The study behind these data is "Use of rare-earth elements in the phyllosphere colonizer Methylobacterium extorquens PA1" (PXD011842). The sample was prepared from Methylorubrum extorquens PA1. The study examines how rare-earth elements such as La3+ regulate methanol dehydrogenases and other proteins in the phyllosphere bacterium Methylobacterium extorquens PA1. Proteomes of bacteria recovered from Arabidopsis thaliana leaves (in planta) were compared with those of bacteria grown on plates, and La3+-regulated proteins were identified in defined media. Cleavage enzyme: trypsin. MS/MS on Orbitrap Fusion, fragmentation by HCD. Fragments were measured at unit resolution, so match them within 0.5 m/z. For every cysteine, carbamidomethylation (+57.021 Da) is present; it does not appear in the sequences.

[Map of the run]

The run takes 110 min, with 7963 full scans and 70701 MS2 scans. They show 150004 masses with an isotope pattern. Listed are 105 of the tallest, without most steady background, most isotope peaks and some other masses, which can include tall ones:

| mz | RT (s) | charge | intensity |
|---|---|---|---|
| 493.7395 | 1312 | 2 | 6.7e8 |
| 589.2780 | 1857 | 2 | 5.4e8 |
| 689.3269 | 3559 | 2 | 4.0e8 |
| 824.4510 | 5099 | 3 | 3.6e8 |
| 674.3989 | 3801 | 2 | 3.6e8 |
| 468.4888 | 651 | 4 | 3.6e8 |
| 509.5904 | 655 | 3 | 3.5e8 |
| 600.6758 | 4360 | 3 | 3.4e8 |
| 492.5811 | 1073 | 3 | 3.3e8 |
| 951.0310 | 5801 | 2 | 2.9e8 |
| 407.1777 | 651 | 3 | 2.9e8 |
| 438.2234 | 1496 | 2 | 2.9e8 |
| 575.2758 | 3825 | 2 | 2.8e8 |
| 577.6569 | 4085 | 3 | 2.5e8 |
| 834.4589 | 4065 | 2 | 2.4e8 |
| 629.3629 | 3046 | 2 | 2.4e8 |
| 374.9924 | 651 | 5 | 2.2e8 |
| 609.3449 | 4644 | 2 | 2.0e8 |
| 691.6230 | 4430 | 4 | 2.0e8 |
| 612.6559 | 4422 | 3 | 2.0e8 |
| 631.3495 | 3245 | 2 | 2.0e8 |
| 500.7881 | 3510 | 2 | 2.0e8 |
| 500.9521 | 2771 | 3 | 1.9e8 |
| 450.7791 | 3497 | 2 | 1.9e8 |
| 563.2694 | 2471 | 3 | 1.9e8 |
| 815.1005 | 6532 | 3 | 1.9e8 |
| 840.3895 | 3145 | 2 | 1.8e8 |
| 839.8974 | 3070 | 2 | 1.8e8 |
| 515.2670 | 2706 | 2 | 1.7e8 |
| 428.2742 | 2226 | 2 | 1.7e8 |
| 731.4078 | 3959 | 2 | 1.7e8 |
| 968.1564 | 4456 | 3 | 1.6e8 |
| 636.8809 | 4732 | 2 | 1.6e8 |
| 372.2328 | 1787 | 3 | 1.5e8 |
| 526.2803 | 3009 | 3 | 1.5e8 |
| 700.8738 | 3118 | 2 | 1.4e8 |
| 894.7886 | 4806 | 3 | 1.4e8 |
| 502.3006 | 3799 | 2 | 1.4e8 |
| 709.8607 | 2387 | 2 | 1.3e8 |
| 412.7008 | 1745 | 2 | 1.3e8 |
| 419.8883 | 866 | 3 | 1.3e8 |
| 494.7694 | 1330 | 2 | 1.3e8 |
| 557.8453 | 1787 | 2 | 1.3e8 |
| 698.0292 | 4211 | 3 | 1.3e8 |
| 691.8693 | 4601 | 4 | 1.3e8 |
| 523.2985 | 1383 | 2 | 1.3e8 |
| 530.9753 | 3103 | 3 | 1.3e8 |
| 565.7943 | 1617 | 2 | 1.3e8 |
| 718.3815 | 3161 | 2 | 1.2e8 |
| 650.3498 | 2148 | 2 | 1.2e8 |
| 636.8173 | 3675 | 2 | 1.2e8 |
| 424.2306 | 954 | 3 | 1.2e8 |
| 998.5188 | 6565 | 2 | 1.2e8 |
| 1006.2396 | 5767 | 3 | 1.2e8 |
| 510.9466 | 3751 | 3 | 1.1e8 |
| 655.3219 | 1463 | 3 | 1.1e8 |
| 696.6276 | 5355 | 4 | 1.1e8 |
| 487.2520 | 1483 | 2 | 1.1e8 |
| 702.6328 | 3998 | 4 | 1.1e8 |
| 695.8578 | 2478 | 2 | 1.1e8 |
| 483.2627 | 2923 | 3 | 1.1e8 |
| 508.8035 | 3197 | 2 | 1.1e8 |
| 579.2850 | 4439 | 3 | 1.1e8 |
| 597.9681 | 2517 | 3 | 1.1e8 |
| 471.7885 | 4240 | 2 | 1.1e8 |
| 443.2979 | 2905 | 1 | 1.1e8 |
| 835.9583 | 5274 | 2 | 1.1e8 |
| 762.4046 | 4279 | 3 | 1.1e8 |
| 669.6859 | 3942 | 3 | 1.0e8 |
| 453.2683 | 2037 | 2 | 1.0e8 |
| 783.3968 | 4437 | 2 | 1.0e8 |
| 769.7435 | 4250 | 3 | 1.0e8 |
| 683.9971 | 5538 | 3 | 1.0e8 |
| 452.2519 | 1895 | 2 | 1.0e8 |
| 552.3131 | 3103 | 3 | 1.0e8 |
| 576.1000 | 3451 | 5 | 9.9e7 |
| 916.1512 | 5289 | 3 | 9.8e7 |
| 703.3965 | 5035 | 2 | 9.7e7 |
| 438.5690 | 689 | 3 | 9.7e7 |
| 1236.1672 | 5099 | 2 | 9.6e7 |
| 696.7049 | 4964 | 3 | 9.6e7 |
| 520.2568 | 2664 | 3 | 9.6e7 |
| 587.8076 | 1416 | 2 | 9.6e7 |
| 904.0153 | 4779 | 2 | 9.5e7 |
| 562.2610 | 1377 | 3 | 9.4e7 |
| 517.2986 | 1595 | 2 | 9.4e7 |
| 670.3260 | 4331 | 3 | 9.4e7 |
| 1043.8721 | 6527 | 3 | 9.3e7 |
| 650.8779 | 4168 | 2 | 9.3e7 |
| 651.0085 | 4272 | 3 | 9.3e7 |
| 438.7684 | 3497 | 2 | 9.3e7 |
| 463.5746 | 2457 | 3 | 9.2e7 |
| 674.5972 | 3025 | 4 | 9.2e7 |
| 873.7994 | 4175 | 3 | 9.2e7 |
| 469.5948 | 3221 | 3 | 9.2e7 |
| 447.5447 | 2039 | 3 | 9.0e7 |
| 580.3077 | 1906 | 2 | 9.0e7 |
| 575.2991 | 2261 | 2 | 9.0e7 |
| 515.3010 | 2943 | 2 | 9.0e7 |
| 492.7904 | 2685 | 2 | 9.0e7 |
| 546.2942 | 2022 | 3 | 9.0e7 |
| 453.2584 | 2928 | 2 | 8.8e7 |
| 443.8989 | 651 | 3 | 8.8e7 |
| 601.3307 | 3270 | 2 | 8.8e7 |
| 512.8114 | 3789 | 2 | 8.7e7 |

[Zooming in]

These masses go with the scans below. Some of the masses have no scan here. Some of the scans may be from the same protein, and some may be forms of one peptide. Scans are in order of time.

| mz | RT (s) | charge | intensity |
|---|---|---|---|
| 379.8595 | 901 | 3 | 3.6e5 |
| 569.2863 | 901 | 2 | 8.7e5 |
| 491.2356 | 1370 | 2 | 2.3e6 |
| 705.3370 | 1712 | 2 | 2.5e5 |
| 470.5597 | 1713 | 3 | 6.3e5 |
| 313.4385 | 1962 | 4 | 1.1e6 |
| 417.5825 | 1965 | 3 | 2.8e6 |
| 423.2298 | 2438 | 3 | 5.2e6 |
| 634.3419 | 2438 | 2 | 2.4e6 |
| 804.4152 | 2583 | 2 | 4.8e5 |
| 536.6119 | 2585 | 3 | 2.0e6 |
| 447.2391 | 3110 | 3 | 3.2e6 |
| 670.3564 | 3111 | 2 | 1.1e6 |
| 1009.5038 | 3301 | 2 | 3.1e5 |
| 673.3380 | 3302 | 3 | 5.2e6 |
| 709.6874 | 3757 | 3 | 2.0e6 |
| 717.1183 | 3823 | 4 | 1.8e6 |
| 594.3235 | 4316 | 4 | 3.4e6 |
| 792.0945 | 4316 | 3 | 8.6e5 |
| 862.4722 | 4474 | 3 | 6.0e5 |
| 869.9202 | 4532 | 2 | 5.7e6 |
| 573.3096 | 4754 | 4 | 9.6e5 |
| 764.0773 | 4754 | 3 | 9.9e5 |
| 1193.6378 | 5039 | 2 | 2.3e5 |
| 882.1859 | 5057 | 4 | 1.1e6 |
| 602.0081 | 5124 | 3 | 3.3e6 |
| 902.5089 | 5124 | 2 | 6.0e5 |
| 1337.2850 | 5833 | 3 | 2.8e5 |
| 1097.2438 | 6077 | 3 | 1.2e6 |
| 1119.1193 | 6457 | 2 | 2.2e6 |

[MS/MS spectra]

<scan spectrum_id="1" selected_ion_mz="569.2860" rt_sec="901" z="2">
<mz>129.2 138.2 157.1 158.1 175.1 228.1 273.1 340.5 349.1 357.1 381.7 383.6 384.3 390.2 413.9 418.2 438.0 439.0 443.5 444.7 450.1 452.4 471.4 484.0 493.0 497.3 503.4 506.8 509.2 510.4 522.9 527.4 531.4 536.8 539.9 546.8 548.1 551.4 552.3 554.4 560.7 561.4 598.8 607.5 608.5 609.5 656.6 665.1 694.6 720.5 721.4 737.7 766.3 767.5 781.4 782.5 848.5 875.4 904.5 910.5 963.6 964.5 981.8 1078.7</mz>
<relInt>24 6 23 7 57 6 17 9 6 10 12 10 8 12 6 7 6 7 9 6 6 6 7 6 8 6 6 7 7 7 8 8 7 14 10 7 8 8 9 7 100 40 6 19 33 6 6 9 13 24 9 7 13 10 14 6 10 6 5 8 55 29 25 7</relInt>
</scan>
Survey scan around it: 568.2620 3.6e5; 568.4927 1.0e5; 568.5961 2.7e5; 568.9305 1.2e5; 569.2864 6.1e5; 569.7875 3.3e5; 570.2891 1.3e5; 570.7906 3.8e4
Candidate: RAESYLQDR (very high)
Peak assignments: {"129.2": "a(1)", "157.1": "y(1)-H2O", "175.1": "y(1)", "228.1": "b(2)", "273.1": "y(2)-NH3", "357.1": "b(3)", "418.2": "y(3)", "531.4": "y(4)", "560.7": "precursor-H2O++", "607.5": "b(5)", "694.6": "y(5)", "720.5": "b(6)", "721.4": "b(6) 13C", "781.4": "y(6)", "782.5": "y(6) 13C", "848.5": "b(7)", "910.5": "y(7)", "963.6": "b(8)", "964.5": "b(8) 13C"}

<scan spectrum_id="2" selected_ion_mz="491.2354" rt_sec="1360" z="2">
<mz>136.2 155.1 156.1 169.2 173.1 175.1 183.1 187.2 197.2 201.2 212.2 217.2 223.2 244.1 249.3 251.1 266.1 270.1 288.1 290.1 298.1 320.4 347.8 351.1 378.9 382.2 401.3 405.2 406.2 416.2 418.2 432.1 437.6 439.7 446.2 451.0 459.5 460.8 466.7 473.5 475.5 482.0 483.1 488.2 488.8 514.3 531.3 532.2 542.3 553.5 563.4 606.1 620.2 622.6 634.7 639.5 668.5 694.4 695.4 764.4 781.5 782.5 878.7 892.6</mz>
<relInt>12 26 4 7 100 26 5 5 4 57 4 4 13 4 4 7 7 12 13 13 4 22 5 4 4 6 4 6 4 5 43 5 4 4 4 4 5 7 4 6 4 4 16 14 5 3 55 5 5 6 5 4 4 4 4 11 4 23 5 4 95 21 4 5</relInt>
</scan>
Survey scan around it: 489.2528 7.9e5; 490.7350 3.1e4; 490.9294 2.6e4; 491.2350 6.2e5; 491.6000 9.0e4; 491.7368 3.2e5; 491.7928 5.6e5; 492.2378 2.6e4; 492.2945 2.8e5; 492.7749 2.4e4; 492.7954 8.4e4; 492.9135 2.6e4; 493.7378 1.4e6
Compared with scan 1, this peptide measures about 156.10 Da lighter. The peaks in common include that scan's y(1), y(3), y(4), y(5) and y(6). Moved by the same mass: scan 1's b(3) to 201.2 (b(2) here).
Candidate: AESYLQDR (very high)
Peak assignments: {"136.2": "imm. Y", "173.1": "a(2)", "175.1": "y(1)", "183.1": "b(2)-H2O", "201.2": "b(2)", "266.1": "y(4)++", "270.1": "b(3)-H2O", "288.1": "b(3)", "290.1": "y(2)", "401.3": "y(3)-NH3", "418.2": "y(3)", "514.3": "y(4)-NH3", "531.3": "y(4)", "532.2": "y(4) 13C", "694.4": "y(5)", "695.4": "y(5) 13C", "764.4": "y(6)-NH3", "781.5": "y(6)", "782.5": "y(6) 13C"}

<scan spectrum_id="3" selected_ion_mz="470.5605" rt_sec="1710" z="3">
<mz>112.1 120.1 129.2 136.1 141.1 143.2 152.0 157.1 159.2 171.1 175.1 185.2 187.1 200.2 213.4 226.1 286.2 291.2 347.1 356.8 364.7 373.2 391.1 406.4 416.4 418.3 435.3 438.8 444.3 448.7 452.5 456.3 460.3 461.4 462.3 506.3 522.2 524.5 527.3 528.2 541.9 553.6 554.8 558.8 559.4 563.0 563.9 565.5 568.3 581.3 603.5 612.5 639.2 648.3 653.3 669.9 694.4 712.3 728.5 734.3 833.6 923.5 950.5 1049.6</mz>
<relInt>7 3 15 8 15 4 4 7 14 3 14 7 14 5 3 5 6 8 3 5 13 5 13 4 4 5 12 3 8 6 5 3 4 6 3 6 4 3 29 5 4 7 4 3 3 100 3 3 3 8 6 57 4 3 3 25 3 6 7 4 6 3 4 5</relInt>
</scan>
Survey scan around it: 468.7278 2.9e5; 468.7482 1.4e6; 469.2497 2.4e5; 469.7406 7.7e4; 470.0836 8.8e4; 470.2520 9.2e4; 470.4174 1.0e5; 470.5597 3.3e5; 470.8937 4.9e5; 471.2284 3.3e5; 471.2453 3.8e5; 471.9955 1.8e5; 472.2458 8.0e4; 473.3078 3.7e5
Candidate: ADVAIYRDDTDR (very high)
Peak assignments: {"136.1": "imm. Y", "159.2": "a(2)", "175.1": "y(1)", "187.1": "b(2)", "286.2": "b(3)", "373.2": "y(3)-H2O", "391.1": "y(3)", "506.3": "y(4)", "527.3": "y(8)++", "563.0": "y(9)++", "612.5": "y(10)++", "669.9": "y(11)++"}

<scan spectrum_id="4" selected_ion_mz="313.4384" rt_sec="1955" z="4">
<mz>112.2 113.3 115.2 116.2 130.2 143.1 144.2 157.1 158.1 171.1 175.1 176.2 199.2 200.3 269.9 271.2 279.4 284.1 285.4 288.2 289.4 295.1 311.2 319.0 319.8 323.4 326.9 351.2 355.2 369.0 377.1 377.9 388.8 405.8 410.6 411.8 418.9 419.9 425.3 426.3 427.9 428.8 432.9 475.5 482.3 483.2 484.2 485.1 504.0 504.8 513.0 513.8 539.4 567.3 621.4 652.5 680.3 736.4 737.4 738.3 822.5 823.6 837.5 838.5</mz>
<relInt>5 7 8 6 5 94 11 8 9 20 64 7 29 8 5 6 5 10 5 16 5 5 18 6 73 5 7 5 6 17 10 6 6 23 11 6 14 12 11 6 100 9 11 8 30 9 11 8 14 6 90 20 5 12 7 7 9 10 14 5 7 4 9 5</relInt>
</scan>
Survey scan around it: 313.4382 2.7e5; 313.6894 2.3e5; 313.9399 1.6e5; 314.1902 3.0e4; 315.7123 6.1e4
Candidate: LLGLTDRGHLR (very high)
Peak assignments: {"157.1": "y(1)-H2O", "158.1": "y(1)-NH3", "175.1": "y(1)", "199.2": "a(2) or b(4)++", "271.2": "y(2)-NH3", "284.1": "b(3)", "288.2": "y(2)", "319.8": "y(5)++", "377.1": "y(6)++", "418.9": "y(7)-H2O++", "425.3": "y(3)", "427.9": "y(7)++", "475.5": "y(8)-H2O++", "482.3": "y(4) or b(9)++", "484.2": "y(8)++", "513.0": "y(9)++"}

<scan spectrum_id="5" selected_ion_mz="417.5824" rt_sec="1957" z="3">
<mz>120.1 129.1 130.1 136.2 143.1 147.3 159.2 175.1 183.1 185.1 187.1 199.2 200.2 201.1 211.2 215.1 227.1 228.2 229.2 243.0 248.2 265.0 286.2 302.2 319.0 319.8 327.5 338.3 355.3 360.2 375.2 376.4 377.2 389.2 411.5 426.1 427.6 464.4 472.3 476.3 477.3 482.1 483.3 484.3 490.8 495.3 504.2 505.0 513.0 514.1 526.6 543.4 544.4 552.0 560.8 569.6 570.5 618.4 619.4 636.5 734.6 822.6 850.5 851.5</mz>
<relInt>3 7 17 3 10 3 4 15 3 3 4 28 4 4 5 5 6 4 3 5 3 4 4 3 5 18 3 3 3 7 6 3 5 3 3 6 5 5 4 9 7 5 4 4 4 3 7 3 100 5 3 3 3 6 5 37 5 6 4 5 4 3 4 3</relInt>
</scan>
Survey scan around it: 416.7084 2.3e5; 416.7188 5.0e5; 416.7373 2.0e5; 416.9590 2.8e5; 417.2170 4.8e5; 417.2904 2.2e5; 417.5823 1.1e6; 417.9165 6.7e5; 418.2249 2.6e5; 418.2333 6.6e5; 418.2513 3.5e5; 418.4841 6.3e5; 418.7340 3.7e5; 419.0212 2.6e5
Same neutral mass as scan 4, in a different charge state and at about the same time. Shared peaks include scan 4's y(1), y(5)++ and y(9)++.
Candidate: LLGLTDRGHLR (very high)
Peak assignments: {"175.1": "y(1)", "199.2": "a(2) or b(4)++", "227.1": "b(2)", "319.8": "y(5)++", "513.0": "y(9)++", "569.6": "y(10)++"}

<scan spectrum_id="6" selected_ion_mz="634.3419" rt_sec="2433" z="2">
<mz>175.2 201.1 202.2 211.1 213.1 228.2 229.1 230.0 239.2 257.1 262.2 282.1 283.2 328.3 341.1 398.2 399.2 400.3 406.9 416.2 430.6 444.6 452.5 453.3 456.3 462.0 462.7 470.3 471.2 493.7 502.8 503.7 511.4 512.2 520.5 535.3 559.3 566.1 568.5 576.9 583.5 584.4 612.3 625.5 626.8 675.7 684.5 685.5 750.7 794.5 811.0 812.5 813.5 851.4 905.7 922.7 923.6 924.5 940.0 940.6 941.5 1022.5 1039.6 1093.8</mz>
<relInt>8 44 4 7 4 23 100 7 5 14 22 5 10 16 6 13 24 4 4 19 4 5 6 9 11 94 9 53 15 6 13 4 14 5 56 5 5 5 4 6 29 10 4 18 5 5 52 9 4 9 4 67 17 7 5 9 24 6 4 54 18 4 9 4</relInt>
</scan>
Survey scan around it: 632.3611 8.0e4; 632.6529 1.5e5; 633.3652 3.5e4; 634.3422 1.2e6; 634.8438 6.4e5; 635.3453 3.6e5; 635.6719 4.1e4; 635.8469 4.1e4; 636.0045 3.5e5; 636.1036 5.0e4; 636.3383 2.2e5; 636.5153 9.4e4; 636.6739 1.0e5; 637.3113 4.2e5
Candidate: DLVQQTLAHSR (very high)
Peak assignments: {"175.2": "y(1)", "201.1": "a(2)", "229.1": "b(2)", "262.2": "y(2)", "328.3": "b(3)", "399.2": "y(3)", "400.3": "y(3) 13C", "406.9": "y(7)++", "453.3": "y(4)-NH3", "456.3": "b(4)", "462.0": "y(8)-H2O++", "470.3": "y(4)", "471.2": "y(4) 13C", "511.4": "y(9)-H2O++", "520.5": "y(9)++", "576.9": "y(10)++", "583.5": "y(5)", "584.4": "b(5)", "625.5": "precursor-H2O++", "684.5": "y(6)", "685.5": "b(6)", "794.5": "y(7)-H2O", "812.5": "y(7)", "813.5": "y(7) 13C", "851.4": "b(8)-H2O", "923.6": "y(8)-NH3", "924.5": "y(8)-NH3 13C", "940.6": "y(8)", "941.5": "y(8) 13C", "1039.6": "y(9)", "1093.8": "b(10)"}

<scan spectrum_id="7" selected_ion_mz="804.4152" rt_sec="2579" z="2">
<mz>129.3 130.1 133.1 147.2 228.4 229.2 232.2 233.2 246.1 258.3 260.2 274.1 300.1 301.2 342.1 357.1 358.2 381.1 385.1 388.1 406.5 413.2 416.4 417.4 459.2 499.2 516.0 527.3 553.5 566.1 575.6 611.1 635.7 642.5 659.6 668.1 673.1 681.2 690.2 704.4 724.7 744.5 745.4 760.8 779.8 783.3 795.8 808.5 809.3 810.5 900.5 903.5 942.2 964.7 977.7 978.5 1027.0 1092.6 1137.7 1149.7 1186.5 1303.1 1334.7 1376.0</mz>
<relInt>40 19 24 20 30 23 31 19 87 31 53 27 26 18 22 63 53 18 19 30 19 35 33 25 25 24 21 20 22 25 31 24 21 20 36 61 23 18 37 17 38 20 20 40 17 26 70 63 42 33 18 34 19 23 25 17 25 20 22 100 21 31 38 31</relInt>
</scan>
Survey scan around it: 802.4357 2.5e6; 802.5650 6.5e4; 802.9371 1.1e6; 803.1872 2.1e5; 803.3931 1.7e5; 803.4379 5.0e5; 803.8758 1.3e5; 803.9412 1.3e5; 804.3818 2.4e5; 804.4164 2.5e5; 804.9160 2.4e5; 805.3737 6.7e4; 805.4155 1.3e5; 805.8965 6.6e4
Candidate: CINAGGASAFKDGVLK (very high)
Peak assignments: {"133.1": "a(1)", "147.2": "y(1)", "246.1": "a(2)", "260.2": "y(2)", "274.1": "b(2)", "388.1": "b(3)", "416.4": "y(4)", "459.2": "b(4)", "499.2": "b(5)-NH3", "575.6": "y(12)++", "611.1": "y(13)++", "642.5": "y(6)-NH3", "659.6": "y(6)", "668.1": "y(14)++", "724.7": "y(15)++", "795.8": "precursor-H2O++", "964.7": "y(9)", "1092.6": "y(11)", "1149.7": "y(12)", "1334.7": "y(14)"}

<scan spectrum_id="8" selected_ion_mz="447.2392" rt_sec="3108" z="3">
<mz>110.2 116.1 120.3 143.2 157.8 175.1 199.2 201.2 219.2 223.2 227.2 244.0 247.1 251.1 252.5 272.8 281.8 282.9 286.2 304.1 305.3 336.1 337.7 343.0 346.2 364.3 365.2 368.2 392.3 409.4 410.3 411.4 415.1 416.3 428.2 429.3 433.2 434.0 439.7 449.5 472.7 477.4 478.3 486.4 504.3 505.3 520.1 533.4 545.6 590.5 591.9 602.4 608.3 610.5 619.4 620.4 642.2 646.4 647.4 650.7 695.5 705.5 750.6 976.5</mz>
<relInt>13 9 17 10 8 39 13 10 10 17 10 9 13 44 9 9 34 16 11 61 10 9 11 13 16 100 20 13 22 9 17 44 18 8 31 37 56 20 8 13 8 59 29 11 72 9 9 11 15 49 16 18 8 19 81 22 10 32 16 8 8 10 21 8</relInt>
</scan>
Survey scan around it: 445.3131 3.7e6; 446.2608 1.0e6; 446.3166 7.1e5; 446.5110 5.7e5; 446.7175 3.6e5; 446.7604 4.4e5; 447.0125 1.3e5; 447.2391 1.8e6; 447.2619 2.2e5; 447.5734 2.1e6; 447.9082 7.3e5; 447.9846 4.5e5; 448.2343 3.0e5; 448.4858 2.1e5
Candidate: IIHLLMDAEER (very high)
Peak assignments: {"110.2": "imm. H", "175.1": "y(1)", "199.2": "a(2)", "227.2": "b(2)", "304.1": "y(2)", "364.3": "b(3)", "365.2": "b(3) 13C", "433.2": "y(3)", "477.4": "b(4)", "504.3": "y(4)", "505.3": "y(4) 13C", "590.5": "b(5)", "619.4": "y(5)", "620.4": "y(5) 13C", "976.5": "y(8)"}

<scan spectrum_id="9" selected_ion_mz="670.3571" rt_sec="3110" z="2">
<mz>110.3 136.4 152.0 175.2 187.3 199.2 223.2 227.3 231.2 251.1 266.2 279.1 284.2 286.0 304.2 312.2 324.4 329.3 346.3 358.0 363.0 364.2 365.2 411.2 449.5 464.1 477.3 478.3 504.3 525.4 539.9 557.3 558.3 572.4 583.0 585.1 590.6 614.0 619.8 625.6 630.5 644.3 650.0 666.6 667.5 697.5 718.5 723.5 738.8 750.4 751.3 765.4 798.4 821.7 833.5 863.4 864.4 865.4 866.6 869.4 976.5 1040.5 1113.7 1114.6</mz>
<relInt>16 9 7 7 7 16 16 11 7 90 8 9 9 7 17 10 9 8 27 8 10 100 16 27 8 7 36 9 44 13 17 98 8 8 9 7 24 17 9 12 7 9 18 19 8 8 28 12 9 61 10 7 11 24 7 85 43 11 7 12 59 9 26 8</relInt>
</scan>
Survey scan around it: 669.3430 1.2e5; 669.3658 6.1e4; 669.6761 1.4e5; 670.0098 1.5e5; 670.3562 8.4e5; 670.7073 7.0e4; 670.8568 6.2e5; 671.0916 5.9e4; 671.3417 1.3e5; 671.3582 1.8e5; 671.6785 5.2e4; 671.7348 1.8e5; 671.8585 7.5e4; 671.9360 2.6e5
The same neutral mass as scan 8, at another charge and at about the same time. The peaks in common include that scan's b(2), b(3), b(4), y(1), y(2), y(4) and y(8).
Candidate: IIHLLMDAEER (very high)
Peak assignments: {"175.2": "y(1)", "199.2": "a(2)", "227.3": "b(2)", "304.2": "y(2)", "346.3": "b(3)-H2O", "364.2": "b(3)", "365.2": "b(3) 13C", "477.3": "b(4)", "478.3": "b(4) 13C", "504.3": "y(4)", "557.3": "y(9)++", "572.4": "b(5)-H2O", "614.0": "y(10)++", "750.4": "y(6)", "751.3": "y(6) 13C", "863.4": "y(7)", "864.4": "y(7) 13C", "976.5": "y(8)", "1113.7": "y(9)", "1114.6": "y(9) 13C"}

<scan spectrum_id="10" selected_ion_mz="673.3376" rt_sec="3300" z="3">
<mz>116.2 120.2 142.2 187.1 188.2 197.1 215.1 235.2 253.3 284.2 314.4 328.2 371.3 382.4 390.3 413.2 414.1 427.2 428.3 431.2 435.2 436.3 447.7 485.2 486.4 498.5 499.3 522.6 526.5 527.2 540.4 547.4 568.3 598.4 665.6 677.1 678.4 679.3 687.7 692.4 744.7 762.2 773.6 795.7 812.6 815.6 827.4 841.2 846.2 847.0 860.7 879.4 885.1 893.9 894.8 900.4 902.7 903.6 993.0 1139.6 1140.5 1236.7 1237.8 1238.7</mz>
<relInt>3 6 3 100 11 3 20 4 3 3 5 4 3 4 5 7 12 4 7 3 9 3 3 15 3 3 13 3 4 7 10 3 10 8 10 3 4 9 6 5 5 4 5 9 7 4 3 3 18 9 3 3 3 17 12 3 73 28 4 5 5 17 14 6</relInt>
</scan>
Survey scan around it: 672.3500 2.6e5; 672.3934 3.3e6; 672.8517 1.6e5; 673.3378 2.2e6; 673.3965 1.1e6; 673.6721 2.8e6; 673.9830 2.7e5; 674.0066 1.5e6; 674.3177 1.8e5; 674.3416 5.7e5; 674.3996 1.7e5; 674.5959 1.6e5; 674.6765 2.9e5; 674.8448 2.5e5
Candidate: TILTTDHPNGGVFTEYPR (very high)
Peak assignments: {"120.2": "imm. F", "187.1": "a(2)", "197.1": "b(2)-H2O", "215.1": "b(2)", "328.2": "b(3)", "435.2": "y(3)", "436.3": "y(3) 13C", "485.2": "y(8)++", "547.4": "y(4)-NH3", "665.6": "y(5)", "795.7": "y(14)++", "812.6": "y(6)", "846.2": "y(15)++", "879.4": "b(8)", "893.9": "y(16)-H2O++ or y(16)-NH3++", "902.7": "y(16)++", "1139.6": "y(10)", "1236.7": "y(11)", "1237.8": "y(11) 13C"}

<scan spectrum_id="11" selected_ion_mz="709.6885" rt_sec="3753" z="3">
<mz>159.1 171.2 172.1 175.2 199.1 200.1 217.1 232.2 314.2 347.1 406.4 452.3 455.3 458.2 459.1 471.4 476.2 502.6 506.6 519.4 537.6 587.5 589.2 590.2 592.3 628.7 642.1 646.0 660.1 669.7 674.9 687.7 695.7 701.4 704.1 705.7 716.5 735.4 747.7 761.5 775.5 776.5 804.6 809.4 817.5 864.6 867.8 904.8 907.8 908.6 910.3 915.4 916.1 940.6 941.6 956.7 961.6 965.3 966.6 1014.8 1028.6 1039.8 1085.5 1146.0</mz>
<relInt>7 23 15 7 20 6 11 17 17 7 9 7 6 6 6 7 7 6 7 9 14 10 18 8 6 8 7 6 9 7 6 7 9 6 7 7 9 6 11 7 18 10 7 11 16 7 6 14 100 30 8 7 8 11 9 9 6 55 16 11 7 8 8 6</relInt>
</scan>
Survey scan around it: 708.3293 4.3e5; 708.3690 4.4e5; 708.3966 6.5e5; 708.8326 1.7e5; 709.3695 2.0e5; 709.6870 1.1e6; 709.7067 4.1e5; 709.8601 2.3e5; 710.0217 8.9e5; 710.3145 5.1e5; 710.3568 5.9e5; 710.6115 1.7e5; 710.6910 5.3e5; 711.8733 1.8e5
Candidate: VVDPTAGRDAVGDVWIEDGR (very high)
Peak assignments: {"159.1": "imm. W", "171.2": "a(2)", "175.2": "y(1)", "199.1": "b(2)", "232.2": "y(2)", "314.2": "b(3)", "347.1": "y(3)", "458.2": "y(4)-H2O", "476.2": "y(4)", "589.2": "y(5)", "590.2": "y(5) 13C", "775.5": "y(6)", "776.5": "y(6) 13C", "817.5": "b(16)-H2O++", "907.8": "y(17)++", "965.3": "y(18)++", "1014.8": "y(19)++", "1028.6": "y(9)-H2O"}

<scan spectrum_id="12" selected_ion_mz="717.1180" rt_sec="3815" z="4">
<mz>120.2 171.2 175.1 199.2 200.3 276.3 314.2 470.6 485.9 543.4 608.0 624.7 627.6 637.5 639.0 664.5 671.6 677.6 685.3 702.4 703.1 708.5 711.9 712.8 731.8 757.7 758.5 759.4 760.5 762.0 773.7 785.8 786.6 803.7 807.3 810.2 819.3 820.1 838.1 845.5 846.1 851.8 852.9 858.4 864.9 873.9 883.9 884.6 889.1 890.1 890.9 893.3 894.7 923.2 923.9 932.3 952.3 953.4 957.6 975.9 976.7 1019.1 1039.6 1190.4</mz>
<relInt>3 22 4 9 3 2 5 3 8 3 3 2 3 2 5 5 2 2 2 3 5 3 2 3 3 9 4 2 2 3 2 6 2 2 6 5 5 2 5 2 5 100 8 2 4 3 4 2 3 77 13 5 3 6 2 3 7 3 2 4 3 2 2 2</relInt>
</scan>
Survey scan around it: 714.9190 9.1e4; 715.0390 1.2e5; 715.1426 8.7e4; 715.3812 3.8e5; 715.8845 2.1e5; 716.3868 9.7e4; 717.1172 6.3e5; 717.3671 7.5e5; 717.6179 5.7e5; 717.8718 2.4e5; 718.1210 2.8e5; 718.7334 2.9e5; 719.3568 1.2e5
Relative to scan 11, this peptide measures about 738.40 Da heavier. Recurring here: that scan's b(2), b(3) and y(1).
Candidate: VVDPTAGRDAVGDVWIEDGRVVAPSER (very high)
Peak assignments: {"171.2": "a(2)", "175.1": "y(1)", "199.2": "b(2)", "314.2": "b(3)", "485.9": "y(9)++", "627.6": "b(13)++", "757.7": "y(13)++", "851.8": "y(24)+++", "890.1": "y(25)+++"}

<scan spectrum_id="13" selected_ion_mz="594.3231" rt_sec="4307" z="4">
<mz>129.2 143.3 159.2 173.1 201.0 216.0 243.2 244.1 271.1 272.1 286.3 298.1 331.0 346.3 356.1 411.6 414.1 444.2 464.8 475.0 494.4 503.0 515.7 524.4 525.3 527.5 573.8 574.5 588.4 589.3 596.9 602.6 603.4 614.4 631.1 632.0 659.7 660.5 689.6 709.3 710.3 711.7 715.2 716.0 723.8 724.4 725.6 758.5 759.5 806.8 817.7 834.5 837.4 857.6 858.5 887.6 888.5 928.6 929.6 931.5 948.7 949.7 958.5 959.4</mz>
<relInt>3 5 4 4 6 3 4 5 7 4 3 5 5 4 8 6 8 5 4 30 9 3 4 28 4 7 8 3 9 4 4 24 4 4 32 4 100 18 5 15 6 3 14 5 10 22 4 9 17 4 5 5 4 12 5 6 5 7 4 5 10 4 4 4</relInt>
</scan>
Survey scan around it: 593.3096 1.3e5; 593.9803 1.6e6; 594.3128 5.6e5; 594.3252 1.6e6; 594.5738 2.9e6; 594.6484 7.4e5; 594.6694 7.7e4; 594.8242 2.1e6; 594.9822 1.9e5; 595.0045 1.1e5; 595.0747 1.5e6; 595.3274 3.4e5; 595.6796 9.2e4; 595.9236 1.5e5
Candidate: KWVISAGDAEGGGVVPFLYRPR (very high)
Peak assignments: {"159.2": "imm. W", "475.0": "y(7)++", "524.4": "y(8)++", "527.5": "b(4)", "573.8": "y(9)++", "602.6": "y(10)++", "614.4": "b(5)", "631.1": "y(11)++", "659.7": "y(12)++", "715.2": "y(13)-H2O++", "723.8": "y(13)++", "759.5": "y(14)++", "857.6": "b(8)", "858.5": "b(8) 13C", "928.6": "b(9)", "929.6": "b(9) 13C", "948.7": "y(7)", "949.7": "y(7) 13C"}

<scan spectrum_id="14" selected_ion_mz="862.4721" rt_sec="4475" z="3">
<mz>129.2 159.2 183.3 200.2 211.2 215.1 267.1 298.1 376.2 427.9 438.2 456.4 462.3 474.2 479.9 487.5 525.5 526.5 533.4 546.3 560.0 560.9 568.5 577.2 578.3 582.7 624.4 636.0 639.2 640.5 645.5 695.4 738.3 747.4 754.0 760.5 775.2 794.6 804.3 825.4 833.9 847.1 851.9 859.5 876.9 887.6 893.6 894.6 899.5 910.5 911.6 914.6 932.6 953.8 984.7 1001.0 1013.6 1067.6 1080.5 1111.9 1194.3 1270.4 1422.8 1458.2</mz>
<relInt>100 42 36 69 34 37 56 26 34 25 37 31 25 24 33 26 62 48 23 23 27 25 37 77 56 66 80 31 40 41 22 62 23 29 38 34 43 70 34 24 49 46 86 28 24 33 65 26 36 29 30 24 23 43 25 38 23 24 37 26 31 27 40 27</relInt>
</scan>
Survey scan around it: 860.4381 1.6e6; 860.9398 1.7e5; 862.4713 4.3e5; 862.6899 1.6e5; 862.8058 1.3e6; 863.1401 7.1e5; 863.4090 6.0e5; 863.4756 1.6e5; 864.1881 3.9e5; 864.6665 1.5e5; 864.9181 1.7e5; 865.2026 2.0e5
Candidate: AKLVLKDGQPIVEDGEVVAWFSGK (very high)
Peak assignments: {"129.2": "y(1)-H2O", "159.2": "imm. W", "200.2": "b(2)", "525.5": "b(5)", "582.7": "b(11)++", "624.4": "y(5)", "695.4": "y(6)", "754.0": "b(14)++", "794.6": "y(7)", "847.1": "b(16)++", "893.6": "y(8)", "894.6": "y(8) 13C", "1422.8": "y(13)"}

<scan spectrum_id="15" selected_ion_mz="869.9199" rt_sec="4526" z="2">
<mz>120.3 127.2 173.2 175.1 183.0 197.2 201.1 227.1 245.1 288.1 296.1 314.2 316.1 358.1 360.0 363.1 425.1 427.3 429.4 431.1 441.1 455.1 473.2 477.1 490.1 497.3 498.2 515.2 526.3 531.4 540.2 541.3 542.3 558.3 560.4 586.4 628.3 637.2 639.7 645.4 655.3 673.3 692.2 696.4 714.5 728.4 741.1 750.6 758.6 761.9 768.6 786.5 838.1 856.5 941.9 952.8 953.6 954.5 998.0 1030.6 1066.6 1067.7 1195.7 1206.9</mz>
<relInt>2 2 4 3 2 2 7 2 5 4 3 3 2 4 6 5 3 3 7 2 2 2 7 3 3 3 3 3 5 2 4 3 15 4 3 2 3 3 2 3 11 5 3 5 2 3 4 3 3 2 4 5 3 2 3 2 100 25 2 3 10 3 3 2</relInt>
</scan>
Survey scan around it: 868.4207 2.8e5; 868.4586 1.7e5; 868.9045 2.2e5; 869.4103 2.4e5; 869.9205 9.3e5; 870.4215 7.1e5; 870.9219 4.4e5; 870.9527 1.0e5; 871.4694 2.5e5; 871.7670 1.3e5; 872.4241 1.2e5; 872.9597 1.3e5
Candidate: LSLDDEIPCYGLSTR (very high)
Peak assignments: {"173.2": "a(2)", "175.1": "y(1)", "183.0": "b(2)-H2O", "201.1": "b(2)", "296.1": "b(3)-H2O", "314.2": "b(3)", "363.1": "y(3)", "429.4": "b(4)", "515.2": "y(5)-H2O", "526.3": "b(5)-H2O", "645.4": "a(6)", "655.3": "b(6)-H2O", "673.3": "b(6)", "696.4": "y(6)", "786.5": "b(7)", "856.5": "y(7)", "953.6": "y(8)", "954.5": "y(8) 13C", "1066.6": "y(9)", "1067.7": "y(9) 13C", "1195.7": "y(10)"}

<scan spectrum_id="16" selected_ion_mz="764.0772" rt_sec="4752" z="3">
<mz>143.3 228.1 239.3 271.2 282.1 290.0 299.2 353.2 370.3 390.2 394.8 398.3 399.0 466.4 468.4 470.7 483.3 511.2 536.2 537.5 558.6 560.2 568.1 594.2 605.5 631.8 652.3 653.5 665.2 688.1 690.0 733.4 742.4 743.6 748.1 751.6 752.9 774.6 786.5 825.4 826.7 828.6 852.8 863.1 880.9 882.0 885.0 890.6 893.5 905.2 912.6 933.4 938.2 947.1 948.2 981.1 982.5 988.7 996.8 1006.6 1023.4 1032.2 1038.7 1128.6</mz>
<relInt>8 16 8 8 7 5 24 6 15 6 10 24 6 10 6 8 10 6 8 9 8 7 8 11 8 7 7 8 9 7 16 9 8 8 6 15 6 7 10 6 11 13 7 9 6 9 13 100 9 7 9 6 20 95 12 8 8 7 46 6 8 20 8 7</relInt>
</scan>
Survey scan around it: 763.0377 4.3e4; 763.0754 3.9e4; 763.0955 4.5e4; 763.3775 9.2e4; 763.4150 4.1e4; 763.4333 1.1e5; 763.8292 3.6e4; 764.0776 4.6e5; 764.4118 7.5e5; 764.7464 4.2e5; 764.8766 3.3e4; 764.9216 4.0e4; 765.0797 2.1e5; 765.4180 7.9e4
Candidate: GGLAVLGNDDHLLQLLRDGEGK (high)
Peak assignments: {"228.1": "b(3)", "271.2": "a(4)", "299.2": "b(4)", "370.3": "a(5)", "390.2": "y(4)", "398.3": "b(5)", "483.3": "a(6)", "511.2": "b(6)", "594.2": "y(16)+++", "631.8": "y(17)+++", "690.0": "y(12)++", "774.6": "y(7)", "890.6": "y(16)++", "893.5": "b(17)++", "912.6": "b(10)", "938.2": "y(17)-H2O++", "947.1": "y(17)++", "996.8": "y(18)++", "1032.2": "y(19)++", "1128.6": "y(10)"}

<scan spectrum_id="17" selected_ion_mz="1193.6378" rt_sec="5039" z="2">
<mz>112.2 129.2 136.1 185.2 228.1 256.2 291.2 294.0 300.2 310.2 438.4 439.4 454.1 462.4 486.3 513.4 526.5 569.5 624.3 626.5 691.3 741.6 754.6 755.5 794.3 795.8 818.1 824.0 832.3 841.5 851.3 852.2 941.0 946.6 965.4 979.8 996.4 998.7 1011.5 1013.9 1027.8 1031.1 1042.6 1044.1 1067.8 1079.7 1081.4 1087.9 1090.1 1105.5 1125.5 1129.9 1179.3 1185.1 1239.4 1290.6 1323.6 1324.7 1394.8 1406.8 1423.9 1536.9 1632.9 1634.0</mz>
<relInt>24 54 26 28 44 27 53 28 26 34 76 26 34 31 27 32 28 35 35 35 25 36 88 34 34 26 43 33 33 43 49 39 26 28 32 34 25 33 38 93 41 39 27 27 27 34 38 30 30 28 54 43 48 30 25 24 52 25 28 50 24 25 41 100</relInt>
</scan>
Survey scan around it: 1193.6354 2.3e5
Candidate: LVLKDGQPIVEDGEVVAWFSGK (very high)
Peak assignments: {"129.2": "y(1)-H2O", "185.2": "a(2)", "291.2": "y(3)", "438.4": "y(4)", "439.4": "y(4) 13C", "454.1": "b(4)", "569.5": "b(5)", "624.3": "y(5)", "626.5": "b(6)", "754.6": "b(7)", "755.5": "b(7) 13C", "794.3": "y(7)", "946.6": "b(9)-H2O", "1031.1": "y(19)++", "1079.7": "y(10)", "1087.9": "y(20)++", "1290.6": "b(12)-NH3", "1323.6": "y(12)", "1324.7": "y(12) 13C", "1632.9": "y(15)"}

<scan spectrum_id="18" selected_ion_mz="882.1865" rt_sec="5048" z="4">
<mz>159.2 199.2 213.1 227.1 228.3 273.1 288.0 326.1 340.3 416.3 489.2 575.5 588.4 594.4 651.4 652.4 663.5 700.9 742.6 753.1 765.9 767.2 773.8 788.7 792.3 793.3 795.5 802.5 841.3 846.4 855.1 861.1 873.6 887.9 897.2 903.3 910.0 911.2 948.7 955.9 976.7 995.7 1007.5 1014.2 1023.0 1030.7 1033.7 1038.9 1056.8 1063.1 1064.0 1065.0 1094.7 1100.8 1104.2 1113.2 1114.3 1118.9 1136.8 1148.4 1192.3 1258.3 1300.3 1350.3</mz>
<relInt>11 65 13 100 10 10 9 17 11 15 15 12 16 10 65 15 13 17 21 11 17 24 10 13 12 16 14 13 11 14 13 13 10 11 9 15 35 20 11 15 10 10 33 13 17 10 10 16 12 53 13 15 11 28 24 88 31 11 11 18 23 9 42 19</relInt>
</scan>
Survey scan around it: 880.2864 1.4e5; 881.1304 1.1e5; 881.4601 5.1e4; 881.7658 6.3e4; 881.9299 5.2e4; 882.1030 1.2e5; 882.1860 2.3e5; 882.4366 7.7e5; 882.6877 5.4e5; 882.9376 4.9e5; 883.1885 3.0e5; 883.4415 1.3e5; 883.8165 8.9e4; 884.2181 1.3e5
Candidate: LLLPDLYVSESAPN[+0.9840]GHPFAHAGGSGSWIGANYAR (low)
Peak assignments: {"159.2": "imm. W", "199.2": "a(2)", "227.1": "b(2)", "326.1": "y(6)++", "340.3": "b(3)", "594.4": "y(5)", "651.4": "y(6)", "652.4": "y(6) 13C", "742.6": "y(22)+++", "903.3": "b(17)++", "910.0": "y(18)++", "976.7": "b(18)++", "1007.5": "y(20)++", "1030.7": "y(30)+++", "1063.1": "y(31)+++", "1065.0": "y(21)++", "1100.8": "y(32)+++", "1104.2": "y(22)-H2O++", "1113.2": "y(22)++", "1192.3": "y(24)++", "1300.3": "y(26)++"}

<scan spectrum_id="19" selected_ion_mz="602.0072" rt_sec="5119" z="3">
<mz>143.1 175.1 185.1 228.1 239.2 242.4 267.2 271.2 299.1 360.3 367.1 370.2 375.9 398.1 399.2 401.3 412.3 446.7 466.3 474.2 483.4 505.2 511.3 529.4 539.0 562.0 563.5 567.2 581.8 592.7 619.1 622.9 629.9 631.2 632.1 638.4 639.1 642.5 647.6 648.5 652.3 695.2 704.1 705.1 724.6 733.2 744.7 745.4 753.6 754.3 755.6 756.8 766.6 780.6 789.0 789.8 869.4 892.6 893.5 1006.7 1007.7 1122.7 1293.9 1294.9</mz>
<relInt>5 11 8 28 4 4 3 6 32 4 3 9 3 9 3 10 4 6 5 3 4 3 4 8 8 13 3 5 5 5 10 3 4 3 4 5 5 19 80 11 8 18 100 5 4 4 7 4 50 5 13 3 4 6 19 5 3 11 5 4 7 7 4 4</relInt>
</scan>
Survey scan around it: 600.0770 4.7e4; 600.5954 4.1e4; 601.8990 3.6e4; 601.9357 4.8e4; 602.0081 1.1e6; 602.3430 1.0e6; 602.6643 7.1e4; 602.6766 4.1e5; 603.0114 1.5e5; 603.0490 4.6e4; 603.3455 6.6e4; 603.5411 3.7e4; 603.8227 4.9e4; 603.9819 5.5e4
Relative to scan 16, this peptide measures about 486.21 Da lighter. Recurring here: that scan's b(3), b(4) and b(5). Moved by the same mass, divided by the ion's charge: that scan's y(10) to 642.5 (y(5) here), y(16)++ to 647.6 (y(11)++ here), y(17)++ to 704.1 (y(12)++ here), y(18)++ to 753.6 (y(13)++ here), y(19)++ to 789.0 (y(14)++ here).
Candidate: GGLAVLGNDDHLLQLLR (very high)
Peak assignments: {"175.1": "y(1)", "228.1": "b(3)", "299.1": "b(4)", "370.2": "a(5)", "398.1": "b(5)", "401.3": "y(3)", "483.4": "a(6)", "529.4": "y(4)", "562.0": "y(9)++", "581.8": "b(12)++", "619.1": "y(10)++", "642.5": "y(5)", "647.6": "y(11)++", "695.2": "y(12)-H2O++", "704.1": "y(12)++", "753.6": "y(13)++", "755.6": "y(6)", "789.0": "y(14)++", "892.6": "y(7)", "893.5": "y(7) 13C", "1007.7": "y(8)", "1122.7": "y(9)"}

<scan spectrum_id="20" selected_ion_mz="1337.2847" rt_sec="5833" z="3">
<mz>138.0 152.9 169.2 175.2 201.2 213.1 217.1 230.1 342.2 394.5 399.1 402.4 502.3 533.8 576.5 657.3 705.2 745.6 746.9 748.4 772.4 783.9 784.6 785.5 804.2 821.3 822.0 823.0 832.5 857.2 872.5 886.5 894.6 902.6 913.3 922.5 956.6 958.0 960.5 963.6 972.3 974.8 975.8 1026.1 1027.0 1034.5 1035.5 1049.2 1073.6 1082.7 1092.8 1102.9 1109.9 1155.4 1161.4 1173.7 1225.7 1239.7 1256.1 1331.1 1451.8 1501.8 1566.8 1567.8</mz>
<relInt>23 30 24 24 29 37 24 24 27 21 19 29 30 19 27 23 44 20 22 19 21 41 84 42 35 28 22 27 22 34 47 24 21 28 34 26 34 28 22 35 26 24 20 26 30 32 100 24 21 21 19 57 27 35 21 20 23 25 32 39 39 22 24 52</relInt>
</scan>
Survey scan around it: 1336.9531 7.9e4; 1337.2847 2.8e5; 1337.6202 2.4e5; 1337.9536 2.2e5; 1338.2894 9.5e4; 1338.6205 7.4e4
Candidate: AESYLQDRFGAGLDTFAVPDAAFPENTGTFEDVACRA as its M+1 isotope (low)
Peak assignments: {"201.2": "b(2)", "576.5": "y(5)", "705.2": "b(13)++", "783.9": "y(14)++", "886.5": "b(16)++", "963.6": "b(8)", "1034.5": "y(19)++", "1331.1": "precursor-H2O+++", "1566.8": "y(14)"}

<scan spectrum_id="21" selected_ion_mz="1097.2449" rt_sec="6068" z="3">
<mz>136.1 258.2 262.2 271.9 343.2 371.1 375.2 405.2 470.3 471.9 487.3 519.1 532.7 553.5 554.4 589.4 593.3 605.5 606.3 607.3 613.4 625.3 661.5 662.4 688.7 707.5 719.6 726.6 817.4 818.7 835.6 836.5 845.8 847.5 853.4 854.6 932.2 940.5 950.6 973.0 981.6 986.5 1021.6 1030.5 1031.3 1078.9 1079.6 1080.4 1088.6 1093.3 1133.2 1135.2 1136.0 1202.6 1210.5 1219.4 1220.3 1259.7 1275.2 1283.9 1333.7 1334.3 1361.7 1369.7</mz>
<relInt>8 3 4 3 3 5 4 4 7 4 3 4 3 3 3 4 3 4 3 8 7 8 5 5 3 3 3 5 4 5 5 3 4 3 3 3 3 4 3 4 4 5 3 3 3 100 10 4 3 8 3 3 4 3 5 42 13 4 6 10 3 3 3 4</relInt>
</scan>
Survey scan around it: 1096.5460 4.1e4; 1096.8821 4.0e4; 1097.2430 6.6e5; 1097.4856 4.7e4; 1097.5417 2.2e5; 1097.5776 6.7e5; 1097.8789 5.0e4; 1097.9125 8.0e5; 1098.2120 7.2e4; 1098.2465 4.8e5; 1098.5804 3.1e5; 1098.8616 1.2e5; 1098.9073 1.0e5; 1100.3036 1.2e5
Candidate: MGYTTAVEPALPPSNALATHLELADIPLLDR (high)
Peak assignments: {"136.1": "imm. Y", "554.4": "b(5)", "607.3": "b(6)-H2O", "613.4": "y(5)", "625.3": "b(6)", "726.6": "y(6)", "845.8": "y(15)++", "853.4": "b(8)", "950.6": "b(9)", "981.6": "y(18)++", "1078.9": "y(20)++", "1133.2": "b(22)++", "1135.2": "y(21)++", "1219.4": "y(23)++", "1283.9": "y(24)++"}

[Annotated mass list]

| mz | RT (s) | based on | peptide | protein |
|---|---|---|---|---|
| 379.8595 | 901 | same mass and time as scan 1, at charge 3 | RAESYLQDR | Formylmethanofuran dehydrogenase subunit A (A0ABF7PFH0) |
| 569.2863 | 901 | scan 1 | RAESYLQDR | Formylmethanofuran dehydrogenase subunit A (A0ABF7PFH0) |
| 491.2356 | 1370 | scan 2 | AESYLQDR | Formylmethanofuran dehydrogenase subunit A (A0ABF7PFH0) |
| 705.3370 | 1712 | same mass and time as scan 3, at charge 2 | ADVAIYRDDTDR | Formylmethanofuran dehydrogenase subunit A (A0ABF7PFH0) |
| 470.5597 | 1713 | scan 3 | ADVAIYRDDTDR | Formylmethanofuran dehydrogenase subunit A (A0ABF7PFH0) |
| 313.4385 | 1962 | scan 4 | LLGLTDRGHLR | Formylmethanofuran dehydrogenase subunit A (A0ABF7PFH0) |
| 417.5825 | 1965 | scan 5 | LLGLTDRGHLR | Formylmethanofuran dehydrogenase subunit A (A0ABF7PFH0) |
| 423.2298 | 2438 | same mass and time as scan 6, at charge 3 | DLVQQTLAHSR | Formylmethanofuran dehydrogenase subunit A (A0ABF7PFH0) |
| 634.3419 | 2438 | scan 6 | DLVQQTLAHSR | Formylmethanofuran dehydrogenase subunit A (A0ABF7PFH0) |
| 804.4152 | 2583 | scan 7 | CINAGGASAFKDGVLK | Formylmethanofuran dehydrogenase subunit A (A0ABF7PFH0) |
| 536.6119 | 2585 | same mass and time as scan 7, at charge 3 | CINAGGASAFKDGVLK | Formylmethanofuran dehydrogenase subunit A (A0ABF7PFH0) |
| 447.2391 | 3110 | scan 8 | IIHLLMDAEER | Formylmethanofuran dehydrogenase subunit A (A0ABF7PFH0) |
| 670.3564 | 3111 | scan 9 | IIHLLMDAEER | Formylmethanofuran dehydrogenase subunit A (A0ABF7PFH0) |
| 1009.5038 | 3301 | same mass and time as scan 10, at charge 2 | TILTTDHPNGGVFTEYPR | Formylmethanofuran dehydrogenase subunit A (A0ABF7PFH0) |
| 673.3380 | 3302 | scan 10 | TILTTDHPNGGVFTEYPR | Formylmethanofuran dehydrogenase subunit A (A0ABF7PFH0) |
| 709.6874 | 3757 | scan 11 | VVDPTAGRDAVGDVWIEDGR | Formylmethanofuran dehydrogenase subunit A (A0ABF7PFH0) |
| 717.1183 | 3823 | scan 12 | VVDPTAGRDAVGDVWIEDGRVVAPSER | Formylmethanofuran dehydrogenase subunit A (A0ABF7PFH0) |
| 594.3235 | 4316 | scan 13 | KWVISAGDAEGGGVVPFLYRPR | Formylmethanofuran dehydrogenase subunit A (A0ABF7PFH0) |
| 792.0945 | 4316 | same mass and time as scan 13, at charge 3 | KWVISAGDAEGGGVVPFLYRPR | Formylmethanofuran dehydrogenase subunit A (A0ABF7PFH0) |
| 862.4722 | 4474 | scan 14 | AKLVLKDGQPIVEDGEVVAWFSGK | Formylmethanofuran dehydrogenase subunit A (A0ABF7PFH0) |
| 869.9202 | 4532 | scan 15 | LSLDDEIPCYGLSTR | Formylmethanofuran dehydrogenase subunit A (A0ABF7PFH0) |
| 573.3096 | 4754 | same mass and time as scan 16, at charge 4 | GGLAVLGNDDHLLQLLRDGEGK | Formylmethanofuran dehydrogenase subunit A (A0ABF7PFH0) |
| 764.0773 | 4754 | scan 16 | GGLAVLGNDDHLLQLLRDGEGK | Formylmethanofuran dehydrogenase subunit A (A0ABF7PFH0) |
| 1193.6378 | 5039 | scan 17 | LVLKDGQPIVEDGEVVAWFSGK | Formylmethanofuran dehydrogenase subunit A (A0ABF7PFH0) |
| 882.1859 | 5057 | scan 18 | LLLPDLYVSESAPN[+0.9840]GHPFAHAGGSGSWIGANYAR (uncertain) | Formylmethanofuran dehydrogenase subunit A (A0ABF7PFH0), if the peptide is right |
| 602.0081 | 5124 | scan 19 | GGLAVLGNDDHLLQLLR | Formylmethanofuran dehydrogenase subunit A (A0ABF7PFH0) |
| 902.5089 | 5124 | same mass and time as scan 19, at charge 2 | GGLAVLGNDDHLLQLLR | Formylmethanofuran dehydrogenase subunit A (A0ABF7PFH0) |
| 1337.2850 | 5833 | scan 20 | AESYLQDRFGAGLDTFAVPDAAFPENTGTFEDVACRA as its M+1 isotope (uncertain) | Formylmethanofuran dehydrogenase subunit A (A0ABF7PFH0), if the peptide is right |
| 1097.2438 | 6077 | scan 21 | MGYTTAVEPALPPSNALATHLELADIPLLDR | Formylmethanofuran dehydrogenase subunit A (A0ABF7PFH0) |
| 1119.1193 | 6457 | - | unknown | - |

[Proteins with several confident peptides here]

- Scans 1, 2, 3, 4, 5, 6, 7, 8, 9, 10, 11, 12, 13, 14, 15, 16, 17, 19 and 21: 17 peptides of Formylmethanofuran dehydrogenase subunit A (Mext_1826, A0ABF7PFH0, Methylorubrum extorquens). These scans cover residues 10-36, 104-156, 161-171, 177-207, 327-348, 372-400, 440-450, 455-466, 473-496 and 511-519 of its 548 residues. Scans 18 and 20 may belong here too.